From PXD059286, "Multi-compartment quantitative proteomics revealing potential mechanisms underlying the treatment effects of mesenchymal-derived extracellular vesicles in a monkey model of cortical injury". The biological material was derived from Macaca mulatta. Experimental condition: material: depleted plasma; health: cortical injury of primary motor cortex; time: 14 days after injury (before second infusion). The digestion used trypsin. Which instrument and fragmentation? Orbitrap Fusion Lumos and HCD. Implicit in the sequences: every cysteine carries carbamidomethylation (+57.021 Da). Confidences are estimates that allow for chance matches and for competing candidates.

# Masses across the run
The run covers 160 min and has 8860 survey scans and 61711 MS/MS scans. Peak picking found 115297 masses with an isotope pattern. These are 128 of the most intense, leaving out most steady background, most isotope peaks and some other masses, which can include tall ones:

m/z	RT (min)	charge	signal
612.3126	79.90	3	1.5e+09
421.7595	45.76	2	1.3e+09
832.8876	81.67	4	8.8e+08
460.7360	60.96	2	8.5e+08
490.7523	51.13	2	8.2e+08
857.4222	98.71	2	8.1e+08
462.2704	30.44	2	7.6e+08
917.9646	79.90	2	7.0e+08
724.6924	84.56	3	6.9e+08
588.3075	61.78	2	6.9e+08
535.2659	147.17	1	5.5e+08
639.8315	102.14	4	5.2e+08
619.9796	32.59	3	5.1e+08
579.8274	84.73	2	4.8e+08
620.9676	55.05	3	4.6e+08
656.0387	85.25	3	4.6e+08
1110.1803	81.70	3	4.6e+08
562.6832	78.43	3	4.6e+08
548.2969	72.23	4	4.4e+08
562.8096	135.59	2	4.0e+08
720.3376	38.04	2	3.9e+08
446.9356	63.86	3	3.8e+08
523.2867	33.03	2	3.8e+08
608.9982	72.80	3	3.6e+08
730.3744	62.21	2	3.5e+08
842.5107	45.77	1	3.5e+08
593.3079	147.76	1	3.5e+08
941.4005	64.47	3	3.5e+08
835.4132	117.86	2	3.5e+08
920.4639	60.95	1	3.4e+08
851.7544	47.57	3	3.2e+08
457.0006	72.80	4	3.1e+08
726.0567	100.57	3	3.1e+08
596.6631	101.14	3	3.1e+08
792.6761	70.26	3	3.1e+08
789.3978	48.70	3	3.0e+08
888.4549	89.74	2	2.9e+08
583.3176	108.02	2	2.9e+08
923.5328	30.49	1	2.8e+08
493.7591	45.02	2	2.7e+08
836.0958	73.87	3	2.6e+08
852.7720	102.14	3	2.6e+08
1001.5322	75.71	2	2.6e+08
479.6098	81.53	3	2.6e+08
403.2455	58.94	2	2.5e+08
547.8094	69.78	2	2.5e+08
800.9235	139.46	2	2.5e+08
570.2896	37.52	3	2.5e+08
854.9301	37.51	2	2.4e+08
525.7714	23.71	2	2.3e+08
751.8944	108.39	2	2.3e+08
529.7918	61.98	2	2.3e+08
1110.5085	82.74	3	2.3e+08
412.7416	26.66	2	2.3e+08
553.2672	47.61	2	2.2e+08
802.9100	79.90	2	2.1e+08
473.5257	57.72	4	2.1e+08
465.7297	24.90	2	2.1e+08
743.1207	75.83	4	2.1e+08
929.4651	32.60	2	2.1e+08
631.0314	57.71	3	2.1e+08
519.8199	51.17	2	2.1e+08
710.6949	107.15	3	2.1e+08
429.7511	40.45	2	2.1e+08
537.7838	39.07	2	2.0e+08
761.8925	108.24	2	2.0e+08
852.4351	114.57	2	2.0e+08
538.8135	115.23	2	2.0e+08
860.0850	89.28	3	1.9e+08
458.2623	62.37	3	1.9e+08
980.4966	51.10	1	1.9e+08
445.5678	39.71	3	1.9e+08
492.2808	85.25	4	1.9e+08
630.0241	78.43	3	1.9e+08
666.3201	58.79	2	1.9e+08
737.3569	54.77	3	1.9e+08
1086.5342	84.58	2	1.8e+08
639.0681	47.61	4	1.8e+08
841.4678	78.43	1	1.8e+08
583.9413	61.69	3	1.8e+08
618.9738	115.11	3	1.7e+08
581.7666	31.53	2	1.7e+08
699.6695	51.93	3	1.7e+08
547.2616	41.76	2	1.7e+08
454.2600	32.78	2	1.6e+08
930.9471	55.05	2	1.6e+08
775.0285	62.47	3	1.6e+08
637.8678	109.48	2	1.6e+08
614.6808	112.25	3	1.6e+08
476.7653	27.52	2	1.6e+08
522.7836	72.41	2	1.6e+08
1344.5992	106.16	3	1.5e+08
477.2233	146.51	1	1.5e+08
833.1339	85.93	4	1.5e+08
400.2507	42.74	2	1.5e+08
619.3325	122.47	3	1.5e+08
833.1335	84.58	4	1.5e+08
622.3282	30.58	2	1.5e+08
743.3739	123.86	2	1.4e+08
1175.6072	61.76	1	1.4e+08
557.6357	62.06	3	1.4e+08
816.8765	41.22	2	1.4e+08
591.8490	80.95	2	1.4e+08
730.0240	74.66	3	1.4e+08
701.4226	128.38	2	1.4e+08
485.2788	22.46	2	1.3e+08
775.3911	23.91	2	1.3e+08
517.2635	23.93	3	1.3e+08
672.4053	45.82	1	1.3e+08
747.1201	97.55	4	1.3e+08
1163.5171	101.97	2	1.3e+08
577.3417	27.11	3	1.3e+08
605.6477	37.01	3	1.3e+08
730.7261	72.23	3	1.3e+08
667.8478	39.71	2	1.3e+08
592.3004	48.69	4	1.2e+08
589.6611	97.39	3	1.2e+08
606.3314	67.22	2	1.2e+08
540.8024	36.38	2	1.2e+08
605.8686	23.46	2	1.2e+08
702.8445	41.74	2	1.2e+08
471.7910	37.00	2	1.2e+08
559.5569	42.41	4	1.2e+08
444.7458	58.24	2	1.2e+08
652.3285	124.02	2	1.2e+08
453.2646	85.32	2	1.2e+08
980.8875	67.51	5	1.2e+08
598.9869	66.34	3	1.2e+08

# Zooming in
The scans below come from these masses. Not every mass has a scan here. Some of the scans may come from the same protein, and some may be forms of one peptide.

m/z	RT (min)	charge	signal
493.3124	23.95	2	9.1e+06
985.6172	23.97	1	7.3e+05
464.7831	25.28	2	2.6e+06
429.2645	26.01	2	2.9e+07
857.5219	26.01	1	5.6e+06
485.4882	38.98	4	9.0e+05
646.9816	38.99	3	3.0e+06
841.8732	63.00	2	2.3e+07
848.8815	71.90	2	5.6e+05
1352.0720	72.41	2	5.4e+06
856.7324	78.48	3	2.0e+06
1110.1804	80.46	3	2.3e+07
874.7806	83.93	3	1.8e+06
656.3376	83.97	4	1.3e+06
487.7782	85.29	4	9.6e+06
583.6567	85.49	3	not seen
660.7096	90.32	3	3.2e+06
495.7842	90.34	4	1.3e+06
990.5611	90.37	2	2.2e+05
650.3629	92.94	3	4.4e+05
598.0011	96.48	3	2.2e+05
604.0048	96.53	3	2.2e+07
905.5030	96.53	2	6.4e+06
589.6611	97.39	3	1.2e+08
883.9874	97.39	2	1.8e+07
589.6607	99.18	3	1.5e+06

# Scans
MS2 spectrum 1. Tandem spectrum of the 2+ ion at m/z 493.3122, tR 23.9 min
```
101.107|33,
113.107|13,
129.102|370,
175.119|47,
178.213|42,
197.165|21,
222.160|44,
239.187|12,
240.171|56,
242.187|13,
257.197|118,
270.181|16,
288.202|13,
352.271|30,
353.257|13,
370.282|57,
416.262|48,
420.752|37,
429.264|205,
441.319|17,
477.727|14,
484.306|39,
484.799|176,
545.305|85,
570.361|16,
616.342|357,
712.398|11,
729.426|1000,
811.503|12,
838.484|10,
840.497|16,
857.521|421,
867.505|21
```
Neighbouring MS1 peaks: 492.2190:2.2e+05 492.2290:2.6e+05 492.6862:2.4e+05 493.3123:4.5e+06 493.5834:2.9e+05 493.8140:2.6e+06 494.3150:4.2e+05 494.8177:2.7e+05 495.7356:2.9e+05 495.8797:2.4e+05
Identified fragments:
  175.119 y1
  288.202 y2
  416.262 y3
  545.305 y4
  616.342 y5
  729.426 y6
  857.521 y7
  429.264 y7++
  257.197 b2
  370.282 b3
  441.319 b4
  570.361 b5
  811.503 b7
  712.398 y6-NH3
  840.497 y7-NH3
  420.752 y7-NH3++
  239.187 b2-H2O
  240.171 b2-NH3
  352.271 b3-H2O
  353.257 b3-NH3
  101.107 a1
  484.306 precursor-H2O++
  484.799 precursor-NH3++
  242.187 int KL
Best hit: KKLAEQLR
Confidence: 99%

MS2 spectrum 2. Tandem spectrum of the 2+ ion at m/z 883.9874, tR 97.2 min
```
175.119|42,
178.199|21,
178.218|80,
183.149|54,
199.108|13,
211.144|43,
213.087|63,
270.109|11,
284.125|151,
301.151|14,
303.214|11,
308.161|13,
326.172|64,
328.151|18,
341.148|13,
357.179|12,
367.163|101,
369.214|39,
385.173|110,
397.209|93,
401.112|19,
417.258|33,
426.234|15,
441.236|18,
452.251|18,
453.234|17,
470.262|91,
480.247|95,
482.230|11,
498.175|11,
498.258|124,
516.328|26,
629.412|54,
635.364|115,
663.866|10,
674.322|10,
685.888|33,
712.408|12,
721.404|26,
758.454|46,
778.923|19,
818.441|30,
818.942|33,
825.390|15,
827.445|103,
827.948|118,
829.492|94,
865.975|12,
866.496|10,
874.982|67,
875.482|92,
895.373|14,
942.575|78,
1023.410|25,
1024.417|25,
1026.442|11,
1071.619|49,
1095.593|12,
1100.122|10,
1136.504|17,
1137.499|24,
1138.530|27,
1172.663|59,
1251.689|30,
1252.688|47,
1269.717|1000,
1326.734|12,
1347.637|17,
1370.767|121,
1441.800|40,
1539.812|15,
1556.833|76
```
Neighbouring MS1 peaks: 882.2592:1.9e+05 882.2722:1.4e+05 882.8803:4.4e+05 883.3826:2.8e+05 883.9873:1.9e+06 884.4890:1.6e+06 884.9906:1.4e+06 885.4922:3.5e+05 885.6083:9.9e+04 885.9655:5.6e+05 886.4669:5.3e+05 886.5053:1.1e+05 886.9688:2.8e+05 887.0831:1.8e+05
Identified fragments:
  175.119 y1
  303.214 y2
  417.258 y3
  516.328 y4
  629.412 y5
  758.454 y6
  829.492 y7
  942.575 y8
  1071.619 y9
  1172.663 y10
  1269.717 y11
  635.364 y11++
  1370.767 y12
  685.888 y12++
  1441.800 y13
  721.404 y13++
  1556.833 y14
  778.923 y14++
  827.445 y15++
  211.144 b2
  326.172 b3
  397.209 b4
  498.258 b5
  1252.688 y11-NH3
  712.408 y13-H2O++
  1539.812 y14-NH3
  818.441 y15-H2O++
  308.161 b3-H2O
  480.247 b5-H2O
  183.149 a2
  369.214 a4
  470.262 a5
  874.982 precursor-H2O++
  875.482 precursor-NH3++
  199.108 int TP
  213.087 int PD
  284.125 int PDA
  328.151 int PTE
  385.173 int PDAT
  441.236 int PTEL
  818.942 y15-H2O++ M+1
  827.948 y15++ M+1
Best hit: LPDATPTELAELVNKR
Confidence: 99%

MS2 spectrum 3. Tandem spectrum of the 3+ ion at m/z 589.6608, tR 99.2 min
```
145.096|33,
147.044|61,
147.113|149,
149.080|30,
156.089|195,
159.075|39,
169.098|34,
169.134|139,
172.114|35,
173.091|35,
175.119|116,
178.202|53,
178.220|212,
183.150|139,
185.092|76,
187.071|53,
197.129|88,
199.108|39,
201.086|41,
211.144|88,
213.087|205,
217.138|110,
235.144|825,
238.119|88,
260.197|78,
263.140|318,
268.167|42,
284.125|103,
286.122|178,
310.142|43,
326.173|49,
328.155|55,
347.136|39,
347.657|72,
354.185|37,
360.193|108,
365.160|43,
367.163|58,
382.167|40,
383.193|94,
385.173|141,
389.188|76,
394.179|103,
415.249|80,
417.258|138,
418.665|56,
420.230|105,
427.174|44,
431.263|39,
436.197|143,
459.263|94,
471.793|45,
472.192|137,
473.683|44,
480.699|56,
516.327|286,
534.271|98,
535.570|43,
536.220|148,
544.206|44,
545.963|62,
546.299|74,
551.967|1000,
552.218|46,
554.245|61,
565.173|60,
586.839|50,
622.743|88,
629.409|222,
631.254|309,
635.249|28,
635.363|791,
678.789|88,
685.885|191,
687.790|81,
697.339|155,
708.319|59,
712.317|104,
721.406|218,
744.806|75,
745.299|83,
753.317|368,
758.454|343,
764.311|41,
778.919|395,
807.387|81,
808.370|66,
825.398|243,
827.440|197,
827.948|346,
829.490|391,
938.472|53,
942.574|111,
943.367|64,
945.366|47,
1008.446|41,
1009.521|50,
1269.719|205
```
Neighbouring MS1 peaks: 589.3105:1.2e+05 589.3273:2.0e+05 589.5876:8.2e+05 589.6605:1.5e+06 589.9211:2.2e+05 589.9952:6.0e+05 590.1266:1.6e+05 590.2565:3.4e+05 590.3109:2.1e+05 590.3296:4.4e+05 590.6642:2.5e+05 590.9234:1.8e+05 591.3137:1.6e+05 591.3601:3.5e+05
The same neutral mass as scan 2, at another charge, but 2 min later. Recurring here: scan 2's y7, y8, y11, y11++, y12++, y13++, y14++ and y15++.
Identified fragments:
  175.119 y1
  417.258 y3
  516.327 y4
  629.409 y5
  758.454 y6
  829.490 y7
  415.249 y7++
  942.574 y8
  471.793 y8++
  586.839 y10++
  1269.719 y11
  635.363 y11++
  685.885 y12++
  721.406 y13++
  778.919 y14++
  827.440 y15++
  551.967 y15+++
  211.144 b2
  326.173 b3
  825.398 b8
  1009.521 b10
  807.387 b8-H2O
  183.150 a2
  284.125 int PDA
  385.173 int PDAT
  827.948 y15++ M+1
Best hit: LPDATPTELAELVNKR
Confidence: 99%

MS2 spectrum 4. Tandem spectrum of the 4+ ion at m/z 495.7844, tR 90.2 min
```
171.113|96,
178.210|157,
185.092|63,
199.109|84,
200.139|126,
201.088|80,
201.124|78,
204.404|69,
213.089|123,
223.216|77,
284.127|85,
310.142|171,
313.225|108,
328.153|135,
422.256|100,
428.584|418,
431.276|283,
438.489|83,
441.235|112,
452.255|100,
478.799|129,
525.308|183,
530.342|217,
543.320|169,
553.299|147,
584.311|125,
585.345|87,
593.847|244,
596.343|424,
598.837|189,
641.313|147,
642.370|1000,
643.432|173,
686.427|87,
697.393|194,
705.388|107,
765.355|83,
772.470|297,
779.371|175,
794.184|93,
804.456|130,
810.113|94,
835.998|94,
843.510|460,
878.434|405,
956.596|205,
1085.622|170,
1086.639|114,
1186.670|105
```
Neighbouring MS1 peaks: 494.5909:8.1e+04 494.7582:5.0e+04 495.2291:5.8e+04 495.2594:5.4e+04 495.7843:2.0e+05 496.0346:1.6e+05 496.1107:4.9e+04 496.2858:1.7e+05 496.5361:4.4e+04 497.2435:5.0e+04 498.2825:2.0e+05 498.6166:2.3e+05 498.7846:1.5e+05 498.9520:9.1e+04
Identified fragments:
  431.276 y3
  530.342 y4
  643.432 y5
  772.470 y6
  843.510 y7
  422.256 y7++
  956.596 y8
  478.799 y8++
  1085.622 y9
  543.320 y9++
  1186.670 y10
  593.847 y10++
  642.370 y11++
  428.584 y11+++
  200.139 b2
  313.225 b3
  525.308 b5
  596.343 b6
  697.393 b7
  171.113 int TP-CO
  185.092 int PD-CO
  199.109 int TP
  201.088 int AE
  213.089 int PD
  284.127 int PDA
  310.142 int PTE-H2O
  328.153 int PTE
  441.235 int PTEL
  641.313 int PTELAE
Best hit: AKLPDATPTELAELVNK[+14.0157]R
Confidence: 65%
Other possibilities: AKLPDATPTELAELVNKR[+14.0157], probability 20%
The peaks do not settle the modification site.

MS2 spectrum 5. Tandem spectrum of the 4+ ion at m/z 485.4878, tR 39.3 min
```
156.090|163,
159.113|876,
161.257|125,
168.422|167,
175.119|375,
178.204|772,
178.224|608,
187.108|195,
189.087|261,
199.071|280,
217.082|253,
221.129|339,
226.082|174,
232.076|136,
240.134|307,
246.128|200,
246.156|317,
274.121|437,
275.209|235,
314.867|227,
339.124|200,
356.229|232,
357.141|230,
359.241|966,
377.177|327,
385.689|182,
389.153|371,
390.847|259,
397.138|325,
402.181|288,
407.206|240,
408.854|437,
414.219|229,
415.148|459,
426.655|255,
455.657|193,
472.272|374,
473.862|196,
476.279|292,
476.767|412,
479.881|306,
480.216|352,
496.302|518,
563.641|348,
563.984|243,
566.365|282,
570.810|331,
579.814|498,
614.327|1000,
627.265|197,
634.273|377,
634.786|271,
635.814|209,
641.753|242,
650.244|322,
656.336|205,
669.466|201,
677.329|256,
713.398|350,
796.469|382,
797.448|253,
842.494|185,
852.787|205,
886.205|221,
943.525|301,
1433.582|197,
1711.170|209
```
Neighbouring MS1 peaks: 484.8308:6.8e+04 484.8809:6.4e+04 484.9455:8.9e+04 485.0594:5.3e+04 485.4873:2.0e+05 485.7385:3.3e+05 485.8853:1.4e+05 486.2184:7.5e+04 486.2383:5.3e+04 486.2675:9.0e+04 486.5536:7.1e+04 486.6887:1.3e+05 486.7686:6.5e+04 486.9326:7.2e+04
Identified fragments:
  275.209 y2
  566.365 y4
  796.469 y6
  943.525 y7
  472.272 y7++
  579.814 y9++
  274.121 b2
  402.181 b4
  570.810 y9-H2O++
  635.814 y10-NH3++
  634.273 b6-H2O
  246.128 a2
Best hit: LCAGYSENTFTEYKKK
Confidence: 90%

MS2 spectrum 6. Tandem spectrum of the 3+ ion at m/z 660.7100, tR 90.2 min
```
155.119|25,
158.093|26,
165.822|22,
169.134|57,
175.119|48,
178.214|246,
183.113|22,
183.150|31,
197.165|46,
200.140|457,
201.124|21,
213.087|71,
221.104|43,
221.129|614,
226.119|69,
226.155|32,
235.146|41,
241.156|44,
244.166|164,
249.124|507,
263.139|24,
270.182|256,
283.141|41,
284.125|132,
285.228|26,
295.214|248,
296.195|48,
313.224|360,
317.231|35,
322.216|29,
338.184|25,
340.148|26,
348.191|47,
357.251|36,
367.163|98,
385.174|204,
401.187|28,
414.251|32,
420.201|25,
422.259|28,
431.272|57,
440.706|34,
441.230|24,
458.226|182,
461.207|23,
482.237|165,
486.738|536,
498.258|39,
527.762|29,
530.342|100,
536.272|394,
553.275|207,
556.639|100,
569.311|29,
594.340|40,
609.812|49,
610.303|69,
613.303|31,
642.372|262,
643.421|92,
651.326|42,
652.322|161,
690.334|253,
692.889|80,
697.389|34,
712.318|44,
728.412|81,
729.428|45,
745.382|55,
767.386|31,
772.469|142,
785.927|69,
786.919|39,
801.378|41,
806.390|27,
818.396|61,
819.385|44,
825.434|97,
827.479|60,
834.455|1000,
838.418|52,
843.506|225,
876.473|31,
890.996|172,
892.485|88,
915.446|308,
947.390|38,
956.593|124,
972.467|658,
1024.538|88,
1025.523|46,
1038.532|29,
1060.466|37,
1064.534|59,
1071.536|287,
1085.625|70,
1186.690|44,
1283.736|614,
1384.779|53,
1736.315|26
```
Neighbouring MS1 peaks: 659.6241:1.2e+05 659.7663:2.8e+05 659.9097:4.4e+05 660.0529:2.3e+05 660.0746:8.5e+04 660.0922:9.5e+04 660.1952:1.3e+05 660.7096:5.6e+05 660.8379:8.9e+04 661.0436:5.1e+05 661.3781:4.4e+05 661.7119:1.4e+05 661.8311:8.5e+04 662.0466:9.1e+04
Identified fragments:
  175.119 y1
  317.231 y2
  431.272 y3
  530.342 y4
  643.421 y5
  322.216 y5++
  772.469 y6
  843.506 y7
  422.259 y7++
  956.593 y8
  1085.625 y9
  1186.690 y10
  1283.736 y11
  642.372 y11++
  1384.779 y12
  692.889 y12++
  728.412 y13++
  785.927 y14++
  834.455 y15++
  556.639 y15+++
  890.996 y16++
  200.140 b2
  313.224 b3
  697.389 b7
  1024.538 b10
  569.311 b11++
  158.093 y1-NH3
  414.251 y3-NH3
  183.113 b2-NH3
  295.214 b3-H2O
  296.195 b3-NH3
  285.228 a3
  284.125 int PDA
  385.174 int PDAT
Best hit: AKLPDATPTELAELVNK[+14.0157]R
Confidence: 90%

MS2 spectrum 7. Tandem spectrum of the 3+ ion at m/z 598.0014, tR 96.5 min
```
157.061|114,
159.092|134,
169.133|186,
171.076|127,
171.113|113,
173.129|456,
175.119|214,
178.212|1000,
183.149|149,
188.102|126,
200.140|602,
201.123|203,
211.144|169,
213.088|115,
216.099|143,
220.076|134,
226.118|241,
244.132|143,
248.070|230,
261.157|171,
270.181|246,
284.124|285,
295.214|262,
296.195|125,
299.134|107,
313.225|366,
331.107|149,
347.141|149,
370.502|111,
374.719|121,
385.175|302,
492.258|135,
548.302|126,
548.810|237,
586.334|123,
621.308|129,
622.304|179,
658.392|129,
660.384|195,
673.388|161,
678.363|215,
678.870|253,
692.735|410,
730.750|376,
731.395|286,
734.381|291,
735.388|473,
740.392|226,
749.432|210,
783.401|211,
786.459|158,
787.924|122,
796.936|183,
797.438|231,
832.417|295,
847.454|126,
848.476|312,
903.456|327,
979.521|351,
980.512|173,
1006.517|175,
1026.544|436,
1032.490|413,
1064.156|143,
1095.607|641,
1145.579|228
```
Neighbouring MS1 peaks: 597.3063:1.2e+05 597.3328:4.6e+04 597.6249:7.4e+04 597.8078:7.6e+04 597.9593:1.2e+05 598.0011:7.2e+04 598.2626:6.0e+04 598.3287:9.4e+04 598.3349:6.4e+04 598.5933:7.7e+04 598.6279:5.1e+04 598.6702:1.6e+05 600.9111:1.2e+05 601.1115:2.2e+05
Identified fragments:
  261.157 y2
  673.388 y6
  1095.607 y10
  548.302 y10++
  740.392 y14++
  796.936 y15++
  200.140 b2
  313.225 b3
  1006.517 b10
  244.132 y2-NH3
  731.395 y14-H2O++
  787.924 y15-H2O++
  295.214 b3-H2O
  296.195 b3-NH3
  284.124 int PDA
  385.175 int PDAT
  797.438 y15++ M+1
Best hit: AKLPDATPT[-18.0106]ELAELVNK
Confidence: 25%
Other possibilities: AKLPDATPTE[-18.0106]LAELVNK, probability 10%; another sequence or form, probability 65%
The peaks do not settle the modification site.

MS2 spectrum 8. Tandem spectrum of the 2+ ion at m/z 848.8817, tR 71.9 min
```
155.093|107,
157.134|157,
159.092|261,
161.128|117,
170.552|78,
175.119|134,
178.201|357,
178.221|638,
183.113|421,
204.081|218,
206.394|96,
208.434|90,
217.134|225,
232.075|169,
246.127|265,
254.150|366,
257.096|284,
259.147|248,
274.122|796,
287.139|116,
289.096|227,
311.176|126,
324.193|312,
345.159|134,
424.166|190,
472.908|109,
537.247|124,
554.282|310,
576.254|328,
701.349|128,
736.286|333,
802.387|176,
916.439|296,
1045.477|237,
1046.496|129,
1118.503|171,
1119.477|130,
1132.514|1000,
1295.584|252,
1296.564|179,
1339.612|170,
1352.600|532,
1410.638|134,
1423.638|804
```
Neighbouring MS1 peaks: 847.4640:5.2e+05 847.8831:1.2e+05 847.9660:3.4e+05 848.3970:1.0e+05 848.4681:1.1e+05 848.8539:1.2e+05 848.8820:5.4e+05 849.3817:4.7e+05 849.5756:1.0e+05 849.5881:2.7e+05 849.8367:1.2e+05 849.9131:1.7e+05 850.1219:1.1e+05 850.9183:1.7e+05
Identified fragments: -
Best hit: none found

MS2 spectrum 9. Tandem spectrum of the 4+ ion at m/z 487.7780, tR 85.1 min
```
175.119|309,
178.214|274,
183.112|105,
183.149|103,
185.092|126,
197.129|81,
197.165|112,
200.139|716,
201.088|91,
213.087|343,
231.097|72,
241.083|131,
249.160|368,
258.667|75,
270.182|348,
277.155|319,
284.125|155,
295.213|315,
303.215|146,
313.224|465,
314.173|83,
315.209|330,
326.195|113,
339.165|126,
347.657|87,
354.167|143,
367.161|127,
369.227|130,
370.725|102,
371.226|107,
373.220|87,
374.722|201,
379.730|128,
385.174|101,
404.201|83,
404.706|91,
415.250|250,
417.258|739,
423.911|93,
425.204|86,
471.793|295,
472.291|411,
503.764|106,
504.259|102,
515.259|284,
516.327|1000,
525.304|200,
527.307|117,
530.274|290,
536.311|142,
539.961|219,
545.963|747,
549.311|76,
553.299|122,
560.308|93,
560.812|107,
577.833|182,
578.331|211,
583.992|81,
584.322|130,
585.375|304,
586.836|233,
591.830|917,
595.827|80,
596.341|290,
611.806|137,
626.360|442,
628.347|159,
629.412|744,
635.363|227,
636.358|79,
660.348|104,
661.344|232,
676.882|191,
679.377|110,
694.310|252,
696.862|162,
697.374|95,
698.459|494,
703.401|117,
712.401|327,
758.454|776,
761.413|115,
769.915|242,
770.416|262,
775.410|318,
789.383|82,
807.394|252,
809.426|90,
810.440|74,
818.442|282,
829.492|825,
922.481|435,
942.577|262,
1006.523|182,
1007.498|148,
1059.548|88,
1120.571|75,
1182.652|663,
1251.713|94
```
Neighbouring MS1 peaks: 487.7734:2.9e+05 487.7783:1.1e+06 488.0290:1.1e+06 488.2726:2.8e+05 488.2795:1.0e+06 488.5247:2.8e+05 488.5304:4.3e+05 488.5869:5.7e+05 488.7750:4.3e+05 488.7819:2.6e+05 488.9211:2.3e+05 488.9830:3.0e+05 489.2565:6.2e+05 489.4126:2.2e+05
Identified fragments: -
Best hit: unknown

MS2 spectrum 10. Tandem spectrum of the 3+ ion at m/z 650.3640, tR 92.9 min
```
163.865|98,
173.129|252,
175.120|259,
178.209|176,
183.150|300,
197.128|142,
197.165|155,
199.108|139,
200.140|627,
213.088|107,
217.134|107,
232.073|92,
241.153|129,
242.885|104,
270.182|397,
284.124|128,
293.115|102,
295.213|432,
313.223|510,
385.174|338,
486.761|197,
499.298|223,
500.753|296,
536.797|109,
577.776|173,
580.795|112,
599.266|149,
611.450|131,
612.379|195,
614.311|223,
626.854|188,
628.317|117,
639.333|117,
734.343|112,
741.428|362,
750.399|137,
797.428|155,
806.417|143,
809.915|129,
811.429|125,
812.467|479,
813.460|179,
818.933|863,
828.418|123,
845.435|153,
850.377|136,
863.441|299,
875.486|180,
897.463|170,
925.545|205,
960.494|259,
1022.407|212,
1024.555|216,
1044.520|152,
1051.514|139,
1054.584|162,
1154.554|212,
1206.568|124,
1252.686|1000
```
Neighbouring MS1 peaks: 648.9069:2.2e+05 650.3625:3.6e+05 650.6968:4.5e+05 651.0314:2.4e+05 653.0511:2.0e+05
Relative to scan 6, this peptide measures about 31.04 Da lighter. The peaks in common include that scan's b2, b3 and y1. Shifted by that mass: that scan's y4 to 499.298, y5 to 612.379, y6 to 741.428, y7 to 812.467, y8 to 925.545.
Identified fragments:
  175.120 y1
  499.298 y4
  612.379 y5
  741.428 y6
  812.467 y7
  925.545 y8
  1054.584 y9
  1252.686 y11
  626.854 y11++
  818.933 y15++
  875.486 y16++
  200.140 b2
  313.223 b3
  809.915 y15-H2O++
  295.213 b3-H2O
  197.128 b4-NH3++
  199.108 int TP
  213.088 int PD
  284.124 int PDA
  385.174 int PDAT
Best hit: AKLPDATPTELAELVN[-17.0265]KR
Confidence: 75%
Other possibilities: another sequence or form, probability 25%

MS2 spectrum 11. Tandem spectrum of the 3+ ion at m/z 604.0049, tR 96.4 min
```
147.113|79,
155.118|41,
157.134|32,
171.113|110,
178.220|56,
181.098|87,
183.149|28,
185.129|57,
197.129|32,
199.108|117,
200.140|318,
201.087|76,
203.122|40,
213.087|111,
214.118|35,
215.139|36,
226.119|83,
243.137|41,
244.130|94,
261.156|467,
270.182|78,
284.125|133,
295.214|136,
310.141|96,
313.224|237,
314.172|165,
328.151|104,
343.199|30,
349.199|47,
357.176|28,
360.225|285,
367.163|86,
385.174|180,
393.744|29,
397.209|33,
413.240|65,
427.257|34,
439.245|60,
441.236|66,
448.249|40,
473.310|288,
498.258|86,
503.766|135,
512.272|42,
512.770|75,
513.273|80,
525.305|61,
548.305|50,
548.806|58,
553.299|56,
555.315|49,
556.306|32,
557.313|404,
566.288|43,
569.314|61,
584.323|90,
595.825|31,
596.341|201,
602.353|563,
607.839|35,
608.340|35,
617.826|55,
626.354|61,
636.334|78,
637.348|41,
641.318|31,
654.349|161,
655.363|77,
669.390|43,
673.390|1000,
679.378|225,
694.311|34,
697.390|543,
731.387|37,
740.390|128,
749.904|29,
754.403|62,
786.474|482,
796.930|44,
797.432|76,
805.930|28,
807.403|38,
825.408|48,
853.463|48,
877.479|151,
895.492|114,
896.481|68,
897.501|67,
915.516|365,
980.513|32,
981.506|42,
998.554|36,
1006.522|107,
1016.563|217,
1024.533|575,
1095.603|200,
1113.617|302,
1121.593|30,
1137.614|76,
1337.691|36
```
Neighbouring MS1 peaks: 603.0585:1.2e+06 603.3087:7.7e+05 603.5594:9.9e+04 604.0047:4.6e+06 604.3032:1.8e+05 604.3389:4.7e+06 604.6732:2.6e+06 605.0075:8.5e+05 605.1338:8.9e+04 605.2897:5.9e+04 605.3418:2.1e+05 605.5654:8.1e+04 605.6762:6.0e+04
Compared with scan 6, the neutral mass is about 170.12 Da lighter. Recurring here: that scan's b2, b3, b7, b10 and b11++. Shifted by that mass: that scan's y2 to 147.113 (y1 here), y3 to 261.156 (y2 here), y4 to 360.225 (y3 here), y5 to 473.310 (y4 here), y6 to 602.353 (y5 here).
Identified fragments:
  147.113 y1
  261.156 y2
  360.225 y3
  473.310 y4
  602.353 y5
  673.390 y6
  786.474 y7
  393.744 y7++
  915.516 y8
  1016.563 y9
  1113.617 y10
  557.313 y10++
  607.839 y11++
  805.930 y15++
  200.140 b2
  313.224 b3
  525.305 b5
  596.341 b6
  697.390 b7
  349.199 b7++
  895.492 b9
  448.249 b9++
  1024.533 b10
  512.770 b10++
  1137.614 b11
  569.314 b11++
  1337.691 b13
  244.130 y2-NH3
  343.199 y3-NH3
  897.501 y8-H2O
  998.554 y9-H2O
  1095.603 y10-H2O
  548.305 y10-H2O++
  740.390 y14-H2O++
  796.930 y15-H2O++
  797.432 y15-NH3++
  295.214 b3-H2O
  197.129 b4-NH3++
  679.378 b7-H2O
  877.479 b9-H2O
  439.245 b9-H2O++
  1006.522 b10-H2O
  503.766 b10-H2O++
  595.825 b12-H2O++
  669.390 a7
  157.134 int LA-CO
  171.113 int TP-CO
  181.098 int TP-H2O
  185.129 int LA
  199.108 int TP
  201.087 int AE
  213.087 int PD
  214.118 int VN
  284.125 int PDA
  310.141 int PTE-H2O
  314.172 int ELA
  328.151 int PTE
  385.174 int PDAT
  397.209 int LPDA
  413.240 int AELV
  427.257 int LAEL
  441.236 int PTEL
  512.272 int PTELA
  641.318 int PTELAE
  513.273 b10++ M+1
  548.806 y10-H2O++ M+1
  608.340 y11++ M+1
Best hit: AKLPDATPTELAELVNK
Confidence: 99%

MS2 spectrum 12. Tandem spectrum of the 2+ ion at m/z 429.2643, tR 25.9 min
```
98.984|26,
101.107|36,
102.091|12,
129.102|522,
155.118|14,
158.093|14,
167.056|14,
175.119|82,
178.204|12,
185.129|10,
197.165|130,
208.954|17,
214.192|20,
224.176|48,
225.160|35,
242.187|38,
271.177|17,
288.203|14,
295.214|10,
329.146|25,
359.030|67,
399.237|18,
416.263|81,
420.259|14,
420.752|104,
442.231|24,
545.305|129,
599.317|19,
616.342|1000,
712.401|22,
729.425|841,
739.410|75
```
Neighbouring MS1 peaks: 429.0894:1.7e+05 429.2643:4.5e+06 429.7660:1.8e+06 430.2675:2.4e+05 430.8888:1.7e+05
Relative to scan 1, the neutral mass is about 128.10 Da lighter. The peaks in common include that scan's y1, y2, y3, y4, y5 and y6. Shifted by that mass: that scan's b3 to 242.187 (b2 here).
Identified fragments:
  175.119 y1
  288.203 y2
  416.263 y3
  545.305 y4
  616.342 y5
  729.425 y6
  242.187 b2
  158.093 y1-NH3
  271.177 y2-NH3
  399.237 y3-NH3
  599.317 y5-NH3
  712.401 y6-NH3
  224.176 b2-H2O
  225.160 b2-NH3
  295.214 b3-H2O
  101.107 a1
  214.192 a2
  420.259 precursor-H2O++
  420.752 precursor-NH3++
  185.129 int LA
  329.146 int AEQ
  442.231 int LAEQ
Best hit: KLAEQLR
Confidence: 99%

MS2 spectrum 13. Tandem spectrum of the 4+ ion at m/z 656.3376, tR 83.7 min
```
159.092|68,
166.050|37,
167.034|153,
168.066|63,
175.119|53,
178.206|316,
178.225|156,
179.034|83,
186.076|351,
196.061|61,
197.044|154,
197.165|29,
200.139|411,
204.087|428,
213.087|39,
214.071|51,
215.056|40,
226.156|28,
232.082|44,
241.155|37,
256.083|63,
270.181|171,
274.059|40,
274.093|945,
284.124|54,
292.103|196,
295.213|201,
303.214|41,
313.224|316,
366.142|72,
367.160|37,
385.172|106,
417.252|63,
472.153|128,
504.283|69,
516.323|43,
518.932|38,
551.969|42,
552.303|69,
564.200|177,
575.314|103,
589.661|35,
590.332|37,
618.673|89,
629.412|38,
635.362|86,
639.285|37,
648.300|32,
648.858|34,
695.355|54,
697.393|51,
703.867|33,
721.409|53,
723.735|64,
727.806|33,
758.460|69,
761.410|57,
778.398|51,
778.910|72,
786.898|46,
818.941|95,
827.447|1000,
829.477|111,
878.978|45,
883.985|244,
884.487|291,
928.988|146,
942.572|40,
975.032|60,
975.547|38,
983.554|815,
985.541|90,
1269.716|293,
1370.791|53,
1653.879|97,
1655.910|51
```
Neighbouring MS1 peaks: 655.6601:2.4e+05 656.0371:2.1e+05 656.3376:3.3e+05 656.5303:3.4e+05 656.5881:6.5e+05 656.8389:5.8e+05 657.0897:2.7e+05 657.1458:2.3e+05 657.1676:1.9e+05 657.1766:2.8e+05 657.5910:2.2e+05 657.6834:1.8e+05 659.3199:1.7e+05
Identified fragments:
  175.119 y1
  303.214 y2
  417.252 y3
  516.323 y4
  629.412 y5
  758.460 y6
  829.477 y7
  942.572 y8
  1269.716 y11
  635.362 y11++
  721.409 y13++
  778.910 y14++
  1653.879 y15
  827.447 y15++
  551.969 y15+++
  883.985 y16++
  589.661 y16+++
  200.139 b2
  313.224 b3
  697.393 b7
  818.941 y15-NH3++
  295.213 b3-H2O
  168.066 ox HexNAc-2H2O
  186.076 ox HexNAc-H2O
  204.087 ox HexNAc
  274.093 ox NeuAc-H2O
  292.103 ox NeuAc
  366.142 ox HexHexNAc
  723.735 Y1+++
  983.554 Y0++
  213.087 int PD
  284.124 int PDA
  385.172 int PDAT
  552.303 y15+++ M+1
  884.487 y16++ M+1
Best hit: AKLPDATPTELAELVNKR with O-linked sugar of composition HexNAc1Hex1NeuAc1 (+656.228 Da) (unlocalised)
Confidence: 90%

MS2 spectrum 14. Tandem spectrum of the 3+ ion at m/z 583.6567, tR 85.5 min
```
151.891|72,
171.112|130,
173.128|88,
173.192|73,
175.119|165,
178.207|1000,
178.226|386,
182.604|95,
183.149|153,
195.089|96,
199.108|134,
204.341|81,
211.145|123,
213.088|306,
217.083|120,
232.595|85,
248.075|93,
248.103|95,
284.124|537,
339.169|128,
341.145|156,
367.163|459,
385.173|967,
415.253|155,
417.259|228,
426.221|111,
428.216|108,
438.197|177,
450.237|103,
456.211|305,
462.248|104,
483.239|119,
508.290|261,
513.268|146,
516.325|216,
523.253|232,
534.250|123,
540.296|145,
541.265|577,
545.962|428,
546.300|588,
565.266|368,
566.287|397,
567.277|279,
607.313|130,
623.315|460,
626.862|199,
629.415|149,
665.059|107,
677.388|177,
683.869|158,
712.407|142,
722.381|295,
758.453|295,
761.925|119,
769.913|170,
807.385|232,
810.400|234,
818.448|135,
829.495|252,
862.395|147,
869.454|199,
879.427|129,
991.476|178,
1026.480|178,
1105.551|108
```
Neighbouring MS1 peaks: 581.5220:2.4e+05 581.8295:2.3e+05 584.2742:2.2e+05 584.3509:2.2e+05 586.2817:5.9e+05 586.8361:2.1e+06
Identified fragments:
  175.119 y1
  417.259 y3
  516.325 y4
  629.415 y5
  758.453 y6
  829.495 y7
  415.253 y7++
  712.407 y13++
  769.913 y14++
  818.448 y15++
  545.962 y15+++
  211.145 b2
  807.385 b8
  183.149 a2
  546.300 y15+++ M+1
Best hit: LPDAT[-18.0106]PTELAELVNKR
Confidence: 35%
Other possibilities: LPDATPT[-18.0106]ELAELVNKR, probability 35%; LPDATPTE[-18.0106]LAELVNKR, probability 15%; LPD[-18.0106]ATPTELAELVNKR, probability 5%; another sequence or form, probability 10%
The peaks do not settle the modification site.

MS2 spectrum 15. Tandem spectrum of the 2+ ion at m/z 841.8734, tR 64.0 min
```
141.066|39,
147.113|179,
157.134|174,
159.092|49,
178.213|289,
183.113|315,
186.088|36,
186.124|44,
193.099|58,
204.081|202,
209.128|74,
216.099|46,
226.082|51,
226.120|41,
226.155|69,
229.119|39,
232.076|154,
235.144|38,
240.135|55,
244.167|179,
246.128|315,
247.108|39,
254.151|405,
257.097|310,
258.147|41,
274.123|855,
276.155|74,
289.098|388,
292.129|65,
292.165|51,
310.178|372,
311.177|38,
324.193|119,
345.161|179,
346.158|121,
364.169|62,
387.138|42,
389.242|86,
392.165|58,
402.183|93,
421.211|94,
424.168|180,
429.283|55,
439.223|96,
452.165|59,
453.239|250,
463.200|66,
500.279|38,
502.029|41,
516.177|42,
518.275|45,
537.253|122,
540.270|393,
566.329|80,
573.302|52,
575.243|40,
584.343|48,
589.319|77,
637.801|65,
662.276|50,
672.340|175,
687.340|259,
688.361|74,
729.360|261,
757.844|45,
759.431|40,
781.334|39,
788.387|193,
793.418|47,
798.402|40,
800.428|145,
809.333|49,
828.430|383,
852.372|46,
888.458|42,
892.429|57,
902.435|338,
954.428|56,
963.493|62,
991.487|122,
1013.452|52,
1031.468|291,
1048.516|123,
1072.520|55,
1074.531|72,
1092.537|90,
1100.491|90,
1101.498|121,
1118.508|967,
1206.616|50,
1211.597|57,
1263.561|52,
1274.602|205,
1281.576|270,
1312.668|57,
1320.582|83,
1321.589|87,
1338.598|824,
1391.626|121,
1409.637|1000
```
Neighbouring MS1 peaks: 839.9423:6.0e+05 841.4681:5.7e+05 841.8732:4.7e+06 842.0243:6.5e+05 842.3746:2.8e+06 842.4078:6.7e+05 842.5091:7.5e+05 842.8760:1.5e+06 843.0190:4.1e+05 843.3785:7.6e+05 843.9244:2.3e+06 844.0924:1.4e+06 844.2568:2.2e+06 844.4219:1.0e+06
Compared with scan 5, this peptide measures about 256.19 Da lighter. Shared peaks include scan 5's b2 and b4. Moved by the same mass: scan 5's y4 to 310.178 (y2 here), y6 to 540.270 (y4 here), y7 to 687.340 (y5 here).
Identified fragments:
  147.113 y1
  310.178 y2
  439.223 y3
  540.270 y4
  687.340 y5
  788.387 y6
  902.435 y7
  1031.468 y8
  1118.508 y9
  1281.576 y10
  1338.598 y11
  1409.637 y12
  274.123 b2
  345.161 b3
  402.183 b4
  781.334 b7
  292.165 y2-H2O
  421.211 y3-H2O
  1013.452 y8-H2O
  1100.491 y9-H2O
  1263.561 y10-H2O
  1320.582 y11-H2O
  1391.626 y12-H2O
  246.128 a2
  204.081 int CA-CO
  216.099 int NT
  232.076 int CA
  289.098 int CAG
  292.129 int AGY
  452.165 int CAGY
  1101.498 y9-H2O M+1
  1321.589 y11-H2O M+1
Best hit: LCAGYSENTFTEYK
Confidence: 99%

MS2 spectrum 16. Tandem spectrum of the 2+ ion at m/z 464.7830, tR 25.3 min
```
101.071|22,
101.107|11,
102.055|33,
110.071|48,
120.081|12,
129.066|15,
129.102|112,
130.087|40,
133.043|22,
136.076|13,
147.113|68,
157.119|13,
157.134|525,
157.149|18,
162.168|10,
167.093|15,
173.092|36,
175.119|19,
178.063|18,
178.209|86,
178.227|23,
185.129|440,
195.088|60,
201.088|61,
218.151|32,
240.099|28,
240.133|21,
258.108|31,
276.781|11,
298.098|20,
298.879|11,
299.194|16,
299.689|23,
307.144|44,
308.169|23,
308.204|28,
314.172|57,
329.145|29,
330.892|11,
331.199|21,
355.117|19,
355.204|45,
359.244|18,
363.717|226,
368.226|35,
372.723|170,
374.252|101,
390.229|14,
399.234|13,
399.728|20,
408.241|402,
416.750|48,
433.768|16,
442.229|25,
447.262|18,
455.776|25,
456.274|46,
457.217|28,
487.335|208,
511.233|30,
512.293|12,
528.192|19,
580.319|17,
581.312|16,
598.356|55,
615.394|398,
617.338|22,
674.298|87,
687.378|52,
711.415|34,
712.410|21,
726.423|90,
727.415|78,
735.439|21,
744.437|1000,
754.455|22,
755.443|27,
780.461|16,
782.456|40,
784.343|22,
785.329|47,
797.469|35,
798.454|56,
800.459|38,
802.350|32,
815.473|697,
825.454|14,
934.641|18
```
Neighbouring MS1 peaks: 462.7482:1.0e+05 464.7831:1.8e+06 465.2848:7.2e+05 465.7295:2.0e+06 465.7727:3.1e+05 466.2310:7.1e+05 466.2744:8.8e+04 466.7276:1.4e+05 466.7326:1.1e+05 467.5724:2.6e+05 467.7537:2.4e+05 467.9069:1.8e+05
Identified fragments:
  147.113 y1
  218.151 y2
  374.252 y3
  487.335 y4
  615.394 y5
  308.204 y5++
  744.437 y6
  372.723 y6++
  815.473 y7
  408.241 y7++
  185.129 b2
  314.172 b3
  442.229 b4
  711.415 b6
  782.456 b7
  129.102 y1-H2O
  130.087 y1-NH3
  299.689 y5-NH3++
  726.423 y6-H2O
  727.415 y6-NH3
  363.717 y6-H2O++
  797.469 y7-H2O
  798.454 y7-NH3
  399.234 y7-H2O++
  399.728 y7-NH3++
  157.134 a2
  754.455 a7
  455.776 precursor-H2O++
  456.274 precursor-NH3++
  173.092 int AE-CO
  201.088 int AE
  240.099 int EQ-H2O
  258.108 int EQ
  329.145 int AEQ
  101.071 Q immonium
  101.107 K immonium
  102.055 E immonium
Best hit: LAEQLRAK
Confidence: 99%
Another precursor seems to contribute: KQYGFCK/2 at m/z 465.73, with y2 307.144, y4 511.233, y5 674.298, b6 784.343, y6 802.350

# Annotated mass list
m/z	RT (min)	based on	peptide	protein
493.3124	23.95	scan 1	KKLAEQLR	Vitamin D-binding protein (G7MT44)
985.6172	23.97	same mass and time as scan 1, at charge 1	KKLAEQLR	Vitamin D-binding protein (G7MT44)
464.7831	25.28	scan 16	LAEQLRAK	Vitamin D-binding protein (G7MT44)
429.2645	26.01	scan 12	KLAEQLR	Vitamin D-binding protein (G7MT44)
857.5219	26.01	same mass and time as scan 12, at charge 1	KLAEQLR	Vitamin D-binding protein (G7MT44)
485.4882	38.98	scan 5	LCAGYSENTFTEYKKK	Vitamin D-binding protein (G7MT44)
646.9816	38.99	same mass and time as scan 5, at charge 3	LCAGYSENTFTEYKKK	Vitamin D-binding protein (G7MT44)
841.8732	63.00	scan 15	LCAGYSENTFTEYK	Vitamin D-binding protein (G7MT44)
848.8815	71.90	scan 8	unknown	-
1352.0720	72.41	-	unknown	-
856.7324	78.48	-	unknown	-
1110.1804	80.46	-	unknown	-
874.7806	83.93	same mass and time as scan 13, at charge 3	AKLPDATPTELAELVNKR with O-linked sugar of composition HexNAc1Hex1NeuAc1 (+656.228 Da) (unlocalised)	Vitamin D-binding protein (G7MT44)
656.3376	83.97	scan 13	AKLPDATPTELAELVNKR with O-linked sugar of composition HexNAc1Hex1NeuAc1 (+656.228 Da); the site is not settled	Vitamin D-binding protein (G7MT44)
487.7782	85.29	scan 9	unknown	-
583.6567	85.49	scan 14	LPDAT[-18.0106]PTELAELVNKR (site uncertain)	Vitamin D-binding protein (G7MT44)
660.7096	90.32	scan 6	AKLPDATPTELAELVNK[+14.0157]R	Vitamin D-binding protein (G7MT44)
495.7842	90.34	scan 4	AKLPDATPTELAELVNK[+14.0157]R (site uncertain)	Vitamin D-binding protein (G7MT44)
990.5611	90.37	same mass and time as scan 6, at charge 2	AKLPDATPTELAELVNK[+14.0157]R	Vitamin D-binding protein (G7MT44)
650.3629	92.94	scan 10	AKLPDATPTELAELVN[-17.0265]KR (uncertain)	Vitamin D-binding protein (G7MT44), if the peptide is right
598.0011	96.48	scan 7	AKLPDATPT[-18.0106]ELAELVNK (only a guess)	Vitamin D-binding protein (G7MT44), if the peptide is right
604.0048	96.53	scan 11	AKLPDATPTELAELVNK	Vitamin D-binding protein (G7MT44)
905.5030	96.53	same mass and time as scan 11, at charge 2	AKLPDATPTELAELVNK	Vitamin D-binding protein (G7MT44)
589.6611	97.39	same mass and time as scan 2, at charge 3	LPDATPTELAELVNKR	Vitamin D-binding protein (G7MT44)
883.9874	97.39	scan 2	LPDATPTELAELVNKR	Vitamin D-binding protein (G7MT44)
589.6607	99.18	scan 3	LPDATPTELAELVNKR	Vitamin D-binding protein (G7MT44)

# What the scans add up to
- Scans 1, 2, 3, 4, 5, 6, 11, 12, 13, 14, 15 and 16: 8 peptides of Vitamin D-binding protein (GC, G7MT44). These scans cover residues 422-461 of its 490 residues. Scans 7 and 10 may belong here too.